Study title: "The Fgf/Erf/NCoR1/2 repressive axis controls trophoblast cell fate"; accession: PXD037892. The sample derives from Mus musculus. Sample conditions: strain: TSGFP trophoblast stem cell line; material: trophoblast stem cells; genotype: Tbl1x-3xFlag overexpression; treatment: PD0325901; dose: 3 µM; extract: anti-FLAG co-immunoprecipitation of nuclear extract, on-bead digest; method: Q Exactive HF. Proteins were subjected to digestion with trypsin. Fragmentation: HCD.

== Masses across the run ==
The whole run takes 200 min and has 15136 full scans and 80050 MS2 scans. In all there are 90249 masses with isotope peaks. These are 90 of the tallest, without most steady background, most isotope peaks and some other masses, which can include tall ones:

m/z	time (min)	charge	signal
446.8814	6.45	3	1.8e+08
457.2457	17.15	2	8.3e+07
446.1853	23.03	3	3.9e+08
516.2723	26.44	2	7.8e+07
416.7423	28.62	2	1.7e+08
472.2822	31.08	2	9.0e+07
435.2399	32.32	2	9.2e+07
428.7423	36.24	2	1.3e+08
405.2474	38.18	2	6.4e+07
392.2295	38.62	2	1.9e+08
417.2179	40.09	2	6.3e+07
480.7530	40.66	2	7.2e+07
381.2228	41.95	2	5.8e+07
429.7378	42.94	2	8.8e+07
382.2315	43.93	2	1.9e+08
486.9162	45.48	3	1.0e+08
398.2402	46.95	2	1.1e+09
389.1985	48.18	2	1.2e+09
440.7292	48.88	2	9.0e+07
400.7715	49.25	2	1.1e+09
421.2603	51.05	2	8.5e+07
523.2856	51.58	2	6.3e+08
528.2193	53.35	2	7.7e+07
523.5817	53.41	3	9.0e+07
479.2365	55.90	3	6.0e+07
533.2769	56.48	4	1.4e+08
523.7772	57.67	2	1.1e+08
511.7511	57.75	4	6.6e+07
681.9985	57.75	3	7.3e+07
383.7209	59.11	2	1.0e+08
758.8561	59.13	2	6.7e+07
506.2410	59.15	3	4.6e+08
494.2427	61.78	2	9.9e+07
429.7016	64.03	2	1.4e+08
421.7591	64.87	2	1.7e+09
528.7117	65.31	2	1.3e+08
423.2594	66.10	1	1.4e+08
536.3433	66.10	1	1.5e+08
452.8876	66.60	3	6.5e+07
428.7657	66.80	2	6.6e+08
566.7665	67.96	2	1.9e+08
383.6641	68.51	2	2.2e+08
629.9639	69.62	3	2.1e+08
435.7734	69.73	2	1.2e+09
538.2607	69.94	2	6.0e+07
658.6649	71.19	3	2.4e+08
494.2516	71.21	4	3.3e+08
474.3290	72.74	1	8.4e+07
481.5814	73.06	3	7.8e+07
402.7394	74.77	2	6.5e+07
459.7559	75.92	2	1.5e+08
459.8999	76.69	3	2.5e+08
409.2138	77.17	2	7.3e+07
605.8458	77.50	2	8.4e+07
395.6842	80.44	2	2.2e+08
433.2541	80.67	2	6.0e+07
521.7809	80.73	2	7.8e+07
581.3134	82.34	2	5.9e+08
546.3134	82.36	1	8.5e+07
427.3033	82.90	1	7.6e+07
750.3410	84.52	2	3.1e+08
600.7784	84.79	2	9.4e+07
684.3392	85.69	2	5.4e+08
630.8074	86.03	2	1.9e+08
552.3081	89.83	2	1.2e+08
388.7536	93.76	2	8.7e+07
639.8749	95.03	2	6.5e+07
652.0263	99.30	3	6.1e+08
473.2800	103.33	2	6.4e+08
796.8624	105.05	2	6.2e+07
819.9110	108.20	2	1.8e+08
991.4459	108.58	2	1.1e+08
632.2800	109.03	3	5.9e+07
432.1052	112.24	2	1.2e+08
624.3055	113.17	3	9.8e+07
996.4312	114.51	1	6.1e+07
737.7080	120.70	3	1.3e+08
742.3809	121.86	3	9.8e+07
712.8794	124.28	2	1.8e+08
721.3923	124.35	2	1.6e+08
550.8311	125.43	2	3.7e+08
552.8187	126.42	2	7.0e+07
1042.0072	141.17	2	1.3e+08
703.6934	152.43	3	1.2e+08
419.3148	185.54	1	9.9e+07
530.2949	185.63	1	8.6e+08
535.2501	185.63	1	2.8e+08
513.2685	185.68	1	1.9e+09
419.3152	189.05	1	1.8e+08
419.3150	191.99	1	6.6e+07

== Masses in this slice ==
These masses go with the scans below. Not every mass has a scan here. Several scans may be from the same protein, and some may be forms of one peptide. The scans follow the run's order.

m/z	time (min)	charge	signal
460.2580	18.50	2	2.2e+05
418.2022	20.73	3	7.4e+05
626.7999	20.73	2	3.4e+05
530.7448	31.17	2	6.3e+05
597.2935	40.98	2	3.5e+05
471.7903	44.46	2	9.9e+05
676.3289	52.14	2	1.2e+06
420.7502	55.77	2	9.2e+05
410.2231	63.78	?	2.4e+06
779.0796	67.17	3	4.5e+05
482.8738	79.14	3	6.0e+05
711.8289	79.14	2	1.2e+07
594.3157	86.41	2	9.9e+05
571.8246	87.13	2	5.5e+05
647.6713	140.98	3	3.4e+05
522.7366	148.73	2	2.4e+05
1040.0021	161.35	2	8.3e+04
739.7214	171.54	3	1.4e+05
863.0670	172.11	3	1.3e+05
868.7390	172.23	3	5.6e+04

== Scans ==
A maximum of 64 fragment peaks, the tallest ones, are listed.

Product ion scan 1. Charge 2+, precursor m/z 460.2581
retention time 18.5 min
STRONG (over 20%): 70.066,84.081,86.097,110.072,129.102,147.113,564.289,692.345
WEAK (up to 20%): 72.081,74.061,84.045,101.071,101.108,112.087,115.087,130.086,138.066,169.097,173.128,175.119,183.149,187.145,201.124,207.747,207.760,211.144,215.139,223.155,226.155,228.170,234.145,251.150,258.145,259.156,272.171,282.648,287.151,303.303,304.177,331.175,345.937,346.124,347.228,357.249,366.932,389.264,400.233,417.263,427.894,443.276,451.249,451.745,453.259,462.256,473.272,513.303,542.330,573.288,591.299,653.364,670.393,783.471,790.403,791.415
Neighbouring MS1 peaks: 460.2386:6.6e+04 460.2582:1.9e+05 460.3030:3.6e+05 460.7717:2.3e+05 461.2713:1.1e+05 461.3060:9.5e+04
Fragment annotation: y1-H2O (129.102), immonium K-NH3 (84.081), y6 (692.345), y1 (147.113), immonium L/I (86.097), y1-NH3 (130.086), p-NH3(2+) (451.745), y7 (791.415), y3 (347.228), y2 (234.145), immonium V (72.081), b5 (573.288), a1 (101.108), immonium E-H2O (84.045), b2-NH3 (211.144), int. TED (346.124), immonium T (74.061), b2 (228.170), p-H2O(2+) (451.249), y5 (591.299), y4 (462.256), b5(2+) (287.151)
Sequence: KVTEDLSK
ID confidence: 99%
Alternative assignments: none

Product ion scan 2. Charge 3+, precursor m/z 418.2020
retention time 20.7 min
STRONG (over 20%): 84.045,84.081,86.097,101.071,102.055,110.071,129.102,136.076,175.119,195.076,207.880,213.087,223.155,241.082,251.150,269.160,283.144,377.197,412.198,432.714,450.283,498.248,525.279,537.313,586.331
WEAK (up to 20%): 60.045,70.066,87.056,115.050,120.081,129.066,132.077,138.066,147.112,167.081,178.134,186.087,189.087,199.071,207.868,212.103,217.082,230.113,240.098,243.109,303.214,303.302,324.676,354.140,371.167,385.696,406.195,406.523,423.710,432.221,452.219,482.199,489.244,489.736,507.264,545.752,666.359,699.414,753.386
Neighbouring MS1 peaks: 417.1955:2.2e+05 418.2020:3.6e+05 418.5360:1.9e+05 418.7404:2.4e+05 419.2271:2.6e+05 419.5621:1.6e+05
Fragment annotation: immonium E-H2O (84.045), y1 (175.119), y4 (537.313), a1 (101.071), y7-NH3(2+) (432.714), immonium E (102.055), b2-NH3 (241.082), y9(2+) (498.248), p-H2O(3+) (412.198), immonium K-NH3 (84.081), y6(2+) (377.197), y3 (450.283), y4(2+) (269.160), immonium F (120.081), b4-H2O (354.140), immonium S (60.045), y7-H2O(2+) (432.221), y2 (303.214), y9-NH3(2+) (489.736), int. GGQ (243.109), b5-H2O (482.199), y6 (753.386), y5-H2O(2+) (324.676), a2 (230.113), y9-H2O(2+) (489.244), b2-H2O (240.098), y5 (666.359)
Sequence: QEGGQSESFKR
ID confidence: 99%
Alternative assignments: none

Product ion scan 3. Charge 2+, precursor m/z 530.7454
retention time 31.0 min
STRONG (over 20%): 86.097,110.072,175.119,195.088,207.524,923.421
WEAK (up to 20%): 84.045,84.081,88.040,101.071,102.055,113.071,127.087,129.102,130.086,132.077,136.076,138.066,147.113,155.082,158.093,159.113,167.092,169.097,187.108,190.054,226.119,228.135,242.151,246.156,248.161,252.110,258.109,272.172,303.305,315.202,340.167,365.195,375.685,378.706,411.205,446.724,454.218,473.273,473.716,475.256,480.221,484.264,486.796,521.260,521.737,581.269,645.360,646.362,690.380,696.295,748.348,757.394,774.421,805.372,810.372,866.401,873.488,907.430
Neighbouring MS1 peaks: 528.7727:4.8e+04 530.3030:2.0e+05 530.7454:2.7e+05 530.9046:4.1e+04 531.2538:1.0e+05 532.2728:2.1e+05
Fragment annotation: immonium H (110.072), y8 (923.421), b2 (195.088), y1 (175.119), immonium L/I (86.097), y4 (581.269), p-H2O(2+) (521.737), y7 (866.401), y5 (696.295), b5 (480.221), int. GGI (228.135), b3 (252.110), a2 (167.092), immonium Q (101.071), immonium Q-NH3 (84.045), y1-NH3 (158.093), b4 (365.195), immonium D (88.040), immonium Y (136.076)
Sequence: HGGIDQYDR
ID confidence: 99%
Alternative assignments: none

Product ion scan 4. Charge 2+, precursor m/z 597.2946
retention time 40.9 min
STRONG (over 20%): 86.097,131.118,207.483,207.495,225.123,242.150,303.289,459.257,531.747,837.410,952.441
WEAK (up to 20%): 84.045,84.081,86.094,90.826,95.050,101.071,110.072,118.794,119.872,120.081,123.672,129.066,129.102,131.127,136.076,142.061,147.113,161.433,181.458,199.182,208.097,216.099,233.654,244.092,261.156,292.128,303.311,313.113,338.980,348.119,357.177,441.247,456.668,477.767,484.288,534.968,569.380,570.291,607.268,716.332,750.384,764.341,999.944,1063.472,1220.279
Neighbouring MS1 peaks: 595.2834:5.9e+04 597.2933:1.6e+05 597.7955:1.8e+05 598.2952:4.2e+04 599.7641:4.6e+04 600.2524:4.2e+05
Fragment annotation: immonium L/I (86.097), y4 (459.257), y8 (952.441), b2 (242.150), y7 (837.410), y9-H2O(2+) (531.747), b2-NH3 (225.123), y2 (261.156), y1-H2O (129.102), immonium K-NH3 (84.081), y4-H2O (441.247), y1 (147.113), immonium Q (101.071), immonium Y (136.076), y9-NH3 (1063.472), y5-NH3 (570.291), int. QN[+0.9840] (244.092), immonium Q-NH3 (84.045), y6 (750.384), int. YQ (292.128), b5 (607.268), b3 (357.177), int. TN (216.099)
Sequence: LQN[+0.9840]SYQPTNK
ID confidence: 99%
Alternative assignments: none

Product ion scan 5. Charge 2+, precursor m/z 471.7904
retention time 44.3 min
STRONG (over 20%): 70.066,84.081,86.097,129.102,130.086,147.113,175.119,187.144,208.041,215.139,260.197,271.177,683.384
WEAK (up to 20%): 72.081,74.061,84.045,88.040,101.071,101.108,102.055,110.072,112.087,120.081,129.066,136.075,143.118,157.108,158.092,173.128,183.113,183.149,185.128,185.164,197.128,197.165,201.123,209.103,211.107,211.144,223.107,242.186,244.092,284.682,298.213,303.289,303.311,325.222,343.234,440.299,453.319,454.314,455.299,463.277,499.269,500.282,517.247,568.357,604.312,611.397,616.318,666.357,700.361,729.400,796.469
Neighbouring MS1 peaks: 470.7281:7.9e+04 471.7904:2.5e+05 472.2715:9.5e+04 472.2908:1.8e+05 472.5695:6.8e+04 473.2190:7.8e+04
Fragment annotation: b6 (683.384), y2 (260.197), y1-H2O (129.102), immonium L/I (86.097), y1 (147.113), immonium K-NH3 (84.081), y1-NH3 (130.086), immonium V (72.081), b4 (440.299), immonium Q (101.071), y2-H2O (242.186), b5 (568.357), p-NH3(2+) (463.277), immonium Q-NH3 (84.045), b7 (796.469), b6-NH3 (666.357), immonium K (101.108), b5(2+) (284.682), int. LA (185.128), int. QD (244.092), immonium D (88.040), immonium R-NH3 (112.087)
Sequence: RLAVQDLK
ID confidence: 90%
Alternative assignments: none

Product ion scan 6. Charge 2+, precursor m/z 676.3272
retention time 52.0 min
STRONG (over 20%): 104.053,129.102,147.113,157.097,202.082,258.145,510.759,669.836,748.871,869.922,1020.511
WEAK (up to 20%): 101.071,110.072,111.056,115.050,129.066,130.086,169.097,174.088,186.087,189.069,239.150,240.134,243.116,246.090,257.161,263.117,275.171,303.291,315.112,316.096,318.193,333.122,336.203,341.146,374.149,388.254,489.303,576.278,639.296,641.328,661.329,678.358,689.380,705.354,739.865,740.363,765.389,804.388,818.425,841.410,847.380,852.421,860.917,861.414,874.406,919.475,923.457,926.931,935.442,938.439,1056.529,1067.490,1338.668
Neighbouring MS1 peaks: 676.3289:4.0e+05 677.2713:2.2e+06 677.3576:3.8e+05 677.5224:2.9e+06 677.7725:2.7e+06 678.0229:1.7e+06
Fragment annotation: y1-H2O (129.102), y2-H2O (258.145), y1 (147.113), immonium Q (101.071), y1-NH3 (130.086), y8 (938.439), y5 (639.296), y9 (1067.490)
Sequence: RQEGEIFDTEK
ID confidence: 90%
Alternative assignments: none
Likely interfering peptide: GVMGGQSAGPQHTEAETIQK (3+), giving b2 (157.097), y2 (275.171), y3 (388.254), y4 (489.303), y6 (689.380), y7 (818.425), y8 (919.475), y9 (1056.529), y12 (1338.668)

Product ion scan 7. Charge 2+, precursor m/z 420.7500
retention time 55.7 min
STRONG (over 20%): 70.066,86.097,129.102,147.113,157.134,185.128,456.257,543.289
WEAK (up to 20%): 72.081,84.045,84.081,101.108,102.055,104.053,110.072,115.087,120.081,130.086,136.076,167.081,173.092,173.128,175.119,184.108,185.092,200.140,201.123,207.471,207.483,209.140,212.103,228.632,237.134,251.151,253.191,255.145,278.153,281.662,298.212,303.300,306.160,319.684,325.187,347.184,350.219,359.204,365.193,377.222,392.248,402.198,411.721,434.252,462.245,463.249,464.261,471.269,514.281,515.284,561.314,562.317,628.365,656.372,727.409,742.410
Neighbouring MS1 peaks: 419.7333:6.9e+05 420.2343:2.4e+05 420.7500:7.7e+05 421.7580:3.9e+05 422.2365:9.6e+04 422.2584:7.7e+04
Fragment annotation: immonium P (70.066), immonium L/I (86.097), y4 (456.257), b2 (185.128), a2 (157.134), y5 (543.289), y6 (656.372), y4(2+) (228.632), int. LS (201.123), y1 (175.119), int. LS-CO (173.128), int. SP-H2O (167.081), y7 (727.409), b3 (298.212), y2-NH3 (255.145), y6-H2O(2+) (319.684), y3 (359.204), int. SP (185.092)
Sequence: LALSPSPR
ID confidence: 99%
Alternative assignments: none

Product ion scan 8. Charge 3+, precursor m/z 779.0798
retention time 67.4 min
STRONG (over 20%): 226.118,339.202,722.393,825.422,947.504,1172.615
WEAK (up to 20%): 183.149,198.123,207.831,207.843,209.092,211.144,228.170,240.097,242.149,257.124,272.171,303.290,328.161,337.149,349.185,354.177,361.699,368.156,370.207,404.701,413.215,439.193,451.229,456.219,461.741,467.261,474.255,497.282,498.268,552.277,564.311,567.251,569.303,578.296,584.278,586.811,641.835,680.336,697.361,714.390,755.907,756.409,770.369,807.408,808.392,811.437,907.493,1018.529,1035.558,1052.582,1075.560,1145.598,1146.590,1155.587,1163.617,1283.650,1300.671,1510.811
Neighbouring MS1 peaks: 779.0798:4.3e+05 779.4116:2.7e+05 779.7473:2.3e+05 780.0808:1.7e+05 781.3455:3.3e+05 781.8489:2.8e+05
Fragment annotation: y8 (947.504), y10 (1172.615), int. QP (226.118), y6 (722.393), b7 (825.422), int. QPL (339.202), y10(2+) (586.811), y8(2+) (474.255), b5 (569.303), b10 (1163.617), y4 (497.282), b6 (697.361), int. PL-CO (183.149), b7-NH3 (808.392), b2 (242.149), b9 (1035.558), int. QP-CO (198.123), int. QQ (257.124), y11 (1300.671), int. QPQP (451.229), y2 (272.171), y13(2+) isotope (756.409), b6-NH3 (680.336), int. PL (211.144), int. QQA (328.161), b10-NH3 (1146.590), int. QQPL (467.261), b4 (498.268), b3 (370.207), y13(2+) (755.907), y6(2+) (361.699), int. PLQPQ (564.311), y10-NH3(2+) (578.296), b9-NH3 (1018.529), y10-NH3 (1155.587), b10-H2O (1145.598), b5-NH3 (552.277), int. QQP (354.177), y13 (1510.811), int. QQQA (456.219), y9 (1075.560), b7-H2O (807.408), y11-NH3 (1283.650)
Sequence: LQQQAQQPLQPQPQPQPQPR
ID confidence: 99%
Alternative assignments: none

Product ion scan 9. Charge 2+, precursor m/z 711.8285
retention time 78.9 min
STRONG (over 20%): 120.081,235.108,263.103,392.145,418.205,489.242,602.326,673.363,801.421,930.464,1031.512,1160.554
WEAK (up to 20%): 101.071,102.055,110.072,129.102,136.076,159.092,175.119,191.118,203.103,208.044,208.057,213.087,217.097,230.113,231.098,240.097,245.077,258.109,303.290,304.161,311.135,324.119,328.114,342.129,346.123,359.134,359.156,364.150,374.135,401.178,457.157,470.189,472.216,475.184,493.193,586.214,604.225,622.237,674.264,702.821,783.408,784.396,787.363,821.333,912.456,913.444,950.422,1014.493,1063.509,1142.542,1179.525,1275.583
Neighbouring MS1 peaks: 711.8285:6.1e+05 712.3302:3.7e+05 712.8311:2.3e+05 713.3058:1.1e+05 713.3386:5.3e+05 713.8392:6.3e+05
Fragment annotation: y7 (801.421), y6 (673.363), y4 (489.242), y8 (930.464), b2 (263.103), immonium F (120.081), y5 (602.326), y9 (1031.512), a2 (235.108), y3 (418.205), y10 (1160.554), b3 (392.145), y1 (175.119), int. DE (245.077), y7-NH3 (784.396), y11 (1275.583), b4-H2O (475.184), b4 (493.193), int. ET (231.098), int. ET-H2O (213.087), int. DET-H2O (328.114), immonium E (102.055), b5-H2O (604.225), int. DET (346.123), y2 (304.161), y10-H2O (1142.542), y8-H2O (912.456), p-H2O(2+) (702.821), y7-H2O (783.408), y9-NH3 (1014.493), y8-NH3 (913.444), int. ET-CO (203.103), immonium Q (101.071), int. TEQ (359.156), b5 (622.237), int. EQ-H2O (240.097), y3-NH3 (401.178), b3-H2O (374.135), int. EQ-CO (230.113), int. EQ (258.109), a3 (364.150), b7 (821.333), y4-NH3 (472.216)
Sequence: FDETEQALANER
ID confidence: 99%
Alternative assignments: none

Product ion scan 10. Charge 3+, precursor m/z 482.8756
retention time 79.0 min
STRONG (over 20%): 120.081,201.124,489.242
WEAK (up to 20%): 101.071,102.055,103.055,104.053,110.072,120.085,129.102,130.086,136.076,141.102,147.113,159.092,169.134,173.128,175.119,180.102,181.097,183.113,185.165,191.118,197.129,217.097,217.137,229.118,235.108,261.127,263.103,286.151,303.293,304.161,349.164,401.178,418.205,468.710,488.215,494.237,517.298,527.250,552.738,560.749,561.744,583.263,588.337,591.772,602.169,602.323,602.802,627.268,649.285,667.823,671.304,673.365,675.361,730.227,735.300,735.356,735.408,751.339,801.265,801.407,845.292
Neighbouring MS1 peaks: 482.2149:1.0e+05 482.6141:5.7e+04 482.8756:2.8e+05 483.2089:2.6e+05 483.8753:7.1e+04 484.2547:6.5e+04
Relative to scan 9, this peptide measures about 23.96 Da heavier. Shared peaks include scan 9's b2, y1, y2, y3, y4, y5 and y6. Moved by the same mass: scan 9's b7 to 845.292.
Fragment annotation: immonium F (120.081), y4 (489.242), y1 (175.119), y3 (418.205), a2 (235.108), b2 (263.103), y2-H2O (286.151), y6 (673.365), y5 (602.323), y2 (304.161), y3-NH3 (401.178), immonium E (102.055), b7 (845.292), immonium Q (101.071)
Sequence: FDETEQALANER + an aluminium ion in place of three protons (+23.958 Da) (site open)
ID confidence: 90%
Alternative assignments: none

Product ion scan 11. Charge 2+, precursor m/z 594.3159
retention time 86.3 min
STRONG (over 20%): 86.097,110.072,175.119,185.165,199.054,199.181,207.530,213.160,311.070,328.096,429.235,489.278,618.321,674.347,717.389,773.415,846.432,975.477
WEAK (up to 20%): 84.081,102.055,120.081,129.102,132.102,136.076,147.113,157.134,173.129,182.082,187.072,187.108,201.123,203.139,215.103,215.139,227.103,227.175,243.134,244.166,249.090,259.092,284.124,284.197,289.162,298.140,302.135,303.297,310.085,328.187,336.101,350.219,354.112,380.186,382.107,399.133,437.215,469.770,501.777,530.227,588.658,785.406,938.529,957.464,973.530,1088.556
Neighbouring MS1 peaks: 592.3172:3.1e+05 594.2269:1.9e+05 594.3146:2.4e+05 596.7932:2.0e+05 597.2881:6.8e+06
Fragment annotation: a2 (185.165), immonium L/I (86.097), y8 (975.477), b2 (213.160), y5 (618.321), y7 (846.432), y6 (717.389), int. VESL (429.235), y4 (489.278), y1 (175.119), immonium E (102.055), y9 (1088.556), y8-H2O (957.464), y2 (289.162)
Sequence: VLEEVESLNR
ID confidence: 99%
Alternative assignments: none

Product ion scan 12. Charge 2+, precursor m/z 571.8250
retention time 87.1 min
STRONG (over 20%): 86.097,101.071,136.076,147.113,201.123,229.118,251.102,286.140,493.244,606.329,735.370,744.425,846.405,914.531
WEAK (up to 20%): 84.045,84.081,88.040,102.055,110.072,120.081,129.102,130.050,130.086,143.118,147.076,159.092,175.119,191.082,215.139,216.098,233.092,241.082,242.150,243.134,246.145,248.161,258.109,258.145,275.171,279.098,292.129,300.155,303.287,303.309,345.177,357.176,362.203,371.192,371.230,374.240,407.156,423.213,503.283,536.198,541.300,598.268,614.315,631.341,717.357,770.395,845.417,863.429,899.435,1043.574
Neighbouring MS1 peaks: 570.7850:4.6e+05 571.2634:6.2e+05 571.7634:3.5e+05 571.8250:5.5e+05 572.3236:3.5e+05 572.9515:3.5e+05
Fragment annotation: immonium L/I (86.097), a2 (201.123), y8 (914.531), immonium Q (101.071), y6 (744.425), b2 (229.118), b3 (286.140), y1 (147.113), immonium E-H2O (84.045), y1-H2O (129.102), y5 (631.341), immonium K-NH3 (84.081), immonium E (102.055), y4 (503.283), y1-NH3 (130.086), y9 (1043.574), y2 (275.171), int. LQE (371.192), a3 (258.145), y3 (374.240), int. QEV (357.176), y5-NH3 (614.315), int. EGI (300.155)
Sequence: VEGILQEVQK
ID confidence: 99%
Alternative assignments: none
Likely interfering peptide: DYQELMNTK (2+), giving y2 (248.161), b2 (279.098), y3 (362.203), b3 (407.156), y4 (493.244), b4 (536.198), y5 (606.329), y6 (735.370), y7 (863.429)

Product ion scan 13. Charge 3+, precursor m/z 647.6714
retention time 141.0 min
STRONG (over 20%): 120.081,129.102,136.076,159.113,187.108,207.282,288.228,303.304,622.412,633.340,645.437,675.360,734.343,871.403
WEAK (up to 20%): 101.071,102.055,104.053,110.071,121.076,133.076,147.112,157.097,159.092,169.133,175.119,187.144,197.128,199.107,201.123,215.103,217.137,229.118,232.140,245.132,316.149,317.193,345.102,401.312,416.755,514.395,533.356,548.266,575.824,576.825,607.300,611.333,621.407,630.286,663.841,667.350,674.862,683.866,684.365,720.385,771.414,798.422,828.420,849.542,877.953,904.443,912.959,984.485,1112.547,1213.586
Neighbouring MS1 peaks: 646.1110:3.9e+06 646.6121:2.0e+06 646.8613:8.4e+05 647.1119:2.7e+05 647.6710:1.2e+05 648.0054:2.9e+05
Fragment annotation: a2 (159.113), b2 (187.108), y8 (871.403), y7 (734.343), y9 (984.485), y16(2+) (877.953), y12(2+) (663.841), immonium H (110.071), y15(2+) (828.420), y1 (175.119), int. VDT (316.149), y11 (1213.586), y3 (317.193), y6-NH3 (630.286), y11(2+) (607.300), y13(2+) (720.385), immonium Q (101.071), y10 (1112.547), y10-NH3(2+) (548.266)
Sequence: SVVDTLLTQLHSSQDAAR
ID confidence: 99%
Alternative assignments: none

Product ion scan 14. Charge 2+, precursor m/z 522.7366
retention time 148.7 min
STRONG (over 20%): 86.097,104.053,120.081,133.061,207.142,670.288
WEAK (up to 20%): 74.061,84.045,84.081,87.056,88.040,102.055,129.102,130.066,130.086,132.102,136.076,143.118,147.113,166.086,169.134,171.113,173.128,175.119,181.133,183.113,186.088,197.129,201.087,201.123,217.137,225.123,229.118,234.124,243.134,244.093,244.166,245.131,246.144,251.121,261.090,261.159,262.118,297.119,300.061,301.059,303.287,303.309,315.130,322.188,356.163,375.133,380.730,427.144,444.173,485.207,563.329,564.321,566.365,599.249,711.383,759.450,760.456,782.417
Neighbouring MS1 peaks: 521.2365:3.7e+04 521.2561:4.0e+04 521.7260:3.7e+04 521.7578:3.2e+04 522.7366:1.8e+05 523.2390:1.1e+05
Fragment annotation: no ion series assigned
Sequence: not identified

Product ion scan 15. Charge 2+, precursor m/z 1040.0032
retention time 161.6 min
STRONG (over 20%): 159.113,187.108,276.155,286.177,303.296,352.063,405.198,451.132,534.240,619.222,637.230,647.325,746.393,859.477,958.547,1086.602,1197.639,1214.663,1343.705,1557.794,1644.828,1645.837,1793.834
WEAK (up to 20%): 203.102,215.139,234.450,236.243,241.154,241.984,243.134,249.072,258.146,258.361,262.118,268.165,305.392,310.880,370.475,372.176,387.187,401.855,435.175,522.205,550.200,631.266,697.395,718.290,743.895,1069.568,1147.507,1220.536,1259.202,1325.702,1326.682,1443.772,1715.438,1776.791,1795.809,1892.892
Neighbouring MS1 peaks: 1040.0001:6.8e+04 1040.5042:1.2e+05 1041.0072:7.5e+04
Fragment annotation: y11 (1343.705), b2 (187.108), y6 (746.393), y7 (859.477), y5 (647.325), y4 (534.240), a2 (159.113), y10 (1214.663), y8 (958.547), b3 (286.177), int. VC[+45.9877]SD (451.132), y9 (1086.602), b6-H2O (619.222), y15 (1793.834), y14 isotope (1645.837), y13 (1557.794), int. C[+45.9877]SD (352.063), b6 (637.230), y10-NH3 (1197.639), y14 (1644.828), y2 (276.155), y3 (405.198), y11-NH3 (1326.682), y3-H2O (387.187), b11 (1220.536), int. VC[+45.9877] (249.072), b7-H2O (718.290), b5 (522.205), y9-NH3 (1069.568), y15-NH3 (1776.791), y2-H2O (258.146), y11-H2O (1325.702), b3-H2O (268.165), y16 (1892.892), int. IE (243.134), int. IE-CO (215.139), b4 (435.175), int. IEE (372.176)
Sequence: SVVC[+45.9877]SDVEQQVIVIEEEK
ID confidence: 99%
Alternative assignments: none

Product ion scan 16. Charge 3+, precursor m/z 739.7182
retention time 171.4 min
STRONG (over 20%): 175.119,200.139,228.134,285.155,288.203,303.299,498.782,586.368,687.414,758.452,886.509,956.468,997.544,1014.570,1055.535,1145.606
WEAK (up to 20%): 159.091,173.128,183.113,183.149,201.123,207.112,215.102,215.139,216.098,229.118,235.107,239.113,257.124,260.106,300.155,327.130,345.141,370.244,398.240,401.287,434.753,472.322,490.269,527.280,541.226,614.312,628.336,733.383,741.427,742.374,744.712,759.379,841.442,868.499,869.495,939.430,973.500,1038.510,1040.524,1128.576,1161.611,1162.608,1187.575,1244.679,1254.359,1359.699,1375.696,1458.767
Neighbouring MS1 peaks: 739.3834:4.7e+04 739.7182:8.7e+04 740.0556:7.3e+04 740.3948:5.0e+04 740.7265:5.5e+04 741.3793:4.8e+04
Fragment annotation: y7 (758.452), y8 (886.509), y6 (687.414), a2 (200.139), b2 (228.134), y9 (1014.570), b3 (285.155), b9 (956.468), y1 (175.119), b10 (1055.535), y5 (586.368), y2 (288.203), y9-NH3 (997.544), y9-H2O(2+) (498.782), b7 (742.374), b10-NH3 (1038.510), b4 (398.240), y4 (472.322), y3 (401.287), int. SQ (216.098), b8 (841.442), b5 (527.280), b6 (614.312), y8-H2O isotope (869.495), int. ESQ-H2O (327.130), int. QQ (257.124), y10 isotope (1162.608), y8-H2O(2+) (434.753), y12 (1375.696), int. VD (215.102), a4 (370.244), p-H2O(3+) (733.383), y8-H2O (868.499), y10 (1161.611), y7-NH3 (741.427), int. ESQ (345.141), int. GIE (300.155)
Sequence: NLGIESQVDVM[+15.9949]QQATNAILR selected as M+1
ID confidence: 99%
Alternative assignments: none

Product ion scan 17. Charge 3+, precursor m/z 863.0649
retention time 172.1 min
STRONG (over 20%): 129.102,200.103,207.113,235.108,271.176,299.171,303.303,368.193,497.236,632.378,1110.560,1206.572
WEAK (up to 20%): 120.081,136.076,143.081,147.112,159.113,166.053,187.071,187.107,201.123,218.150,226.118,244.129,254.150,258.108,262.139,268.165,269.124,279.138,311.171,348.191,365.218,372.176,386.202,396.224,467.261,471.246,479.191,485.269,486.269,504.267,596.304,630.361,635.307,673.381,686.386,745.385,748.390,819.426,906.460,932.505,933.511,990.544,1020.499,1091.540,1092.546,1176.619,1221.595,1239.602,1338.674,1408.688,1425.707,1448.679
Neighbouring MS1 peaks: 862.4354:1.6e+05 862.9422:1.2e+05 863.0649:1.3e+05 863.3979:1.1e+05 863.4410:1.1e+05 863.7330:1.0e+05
Fragment annotation: y1-H2O (129.102), b2 (235.108), y11 (1206.572), a2 (207.113), y8 (906.460), y10 isotope (1092.546), y4 (504.267), y7 (819.426), y5 (635.307), int. NSAL (386.202), immonium F (120.081), y1 (147.112), b3 (348.191), y10 (1091.540), y9 (1020.499), y6 (748.390), immonium Y (136.076), int. ADA (258.108), y2 (262.139), y2-H2O (244.129), y13 (1448.679)
Sequence: SFLADAGYGEQELDANSALMELDK
ID confidence: 99%
Alternative assignments: none

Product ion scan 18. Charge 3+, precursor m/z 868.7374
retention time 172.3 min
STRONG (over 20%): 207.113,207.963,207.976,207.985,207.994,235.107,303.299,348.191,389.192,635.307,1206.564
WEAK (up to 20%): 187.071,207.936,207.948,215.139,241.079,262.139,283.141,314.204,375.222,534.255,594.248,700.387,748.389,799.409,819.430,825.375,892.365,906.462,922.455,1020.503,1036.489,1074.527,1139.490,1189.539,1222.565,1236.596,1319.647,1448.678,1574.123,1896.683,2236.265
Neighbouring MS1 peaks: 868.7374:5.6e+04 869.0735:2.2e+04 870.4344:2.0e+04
Fragment annotation: b2 (235.107), a2 (207.113), b3 (348.191), y6-CH4SO (700.387), y3 (375.222), y2 (262.139), y8 (922.455), y9 (1036.489), y11 (1222.565), b11 (1139.490), b8 (825.375), b5 (534.255)
Sequence: SFLADAGYGEQELDANSALM[+15.9949]ELDK selected as M+1
ID confidence: 90%
Alternative assignments: none

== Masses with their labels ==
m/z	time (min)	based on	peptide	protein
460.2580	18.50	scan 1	KVTEDLSK	Mtor
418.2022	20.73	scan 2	QEGGQSESFKR	Ddx46
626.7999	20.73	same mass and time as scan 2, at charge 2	QEGGQSESFKR	Ddx46
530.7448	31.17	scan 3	HGGIDQYDR	Ddx46
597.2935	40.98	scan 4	LQN[+0.9840]SYQPTNK	Ddx46
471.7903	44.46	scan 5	RLAVQDLK	Ints7
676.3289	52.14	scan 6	RQEGEIFDTEK	a variant or close relative of Rpl6
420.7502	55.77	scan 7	LALSPSPR	Ints7
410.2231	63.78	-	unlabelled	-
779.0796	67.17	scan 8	LQQQAQQPLQPQPQPQPQPR	a variant or close relative of Ints7
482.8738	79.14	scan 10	FDETEQALANER and an aluminium ion in place of three protons (+23.958 Da), position not fixed by the fragments	Ddx46
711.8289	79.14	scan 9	FDETEQALANER	Ddx46
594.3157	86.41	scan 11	VLEEVESLNR	Ints7
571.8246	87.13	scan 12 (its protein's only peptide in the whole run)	VEGILQEVQK	Rfx5 (rests on one peptide)
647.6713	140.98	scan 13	SVVDTLLTQLHSSQDAAR	Ints7
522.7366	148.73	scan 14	unlabelled	-
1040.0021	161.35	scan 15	SVVC[+45.9877]SDVEQQVIVIEEEK	Ddx46
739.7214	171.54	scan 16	NLGIESQVDVM[+15.9949]QQATNAILR selected as M+1	Ddx46
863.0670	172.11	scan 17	SFLADAGYGEQELDANSALMELDK	Ints7
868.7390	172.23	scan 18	SFLADAGYGEQELDANSALM[+15.9949]ELDK selected as M+1	Ints7

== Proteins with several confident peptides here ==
- Scans 2, 3, 4, 9, 10, 15 and 16: 6 peptides of Probable ATP-dependent RNA helicase DDX46 (Ddx46, Q569Z5). These scans cover residues 587-604, 650-658, 780-791, 864-883, 922-932 and 1017-1026 of its 1032 residues.
- Scans 5, 7, 8, 11, 13, 17 and 18: 6 peptides of Integrator complex subunit 7 (Ints7, Q7TQK1) or of its close relatives.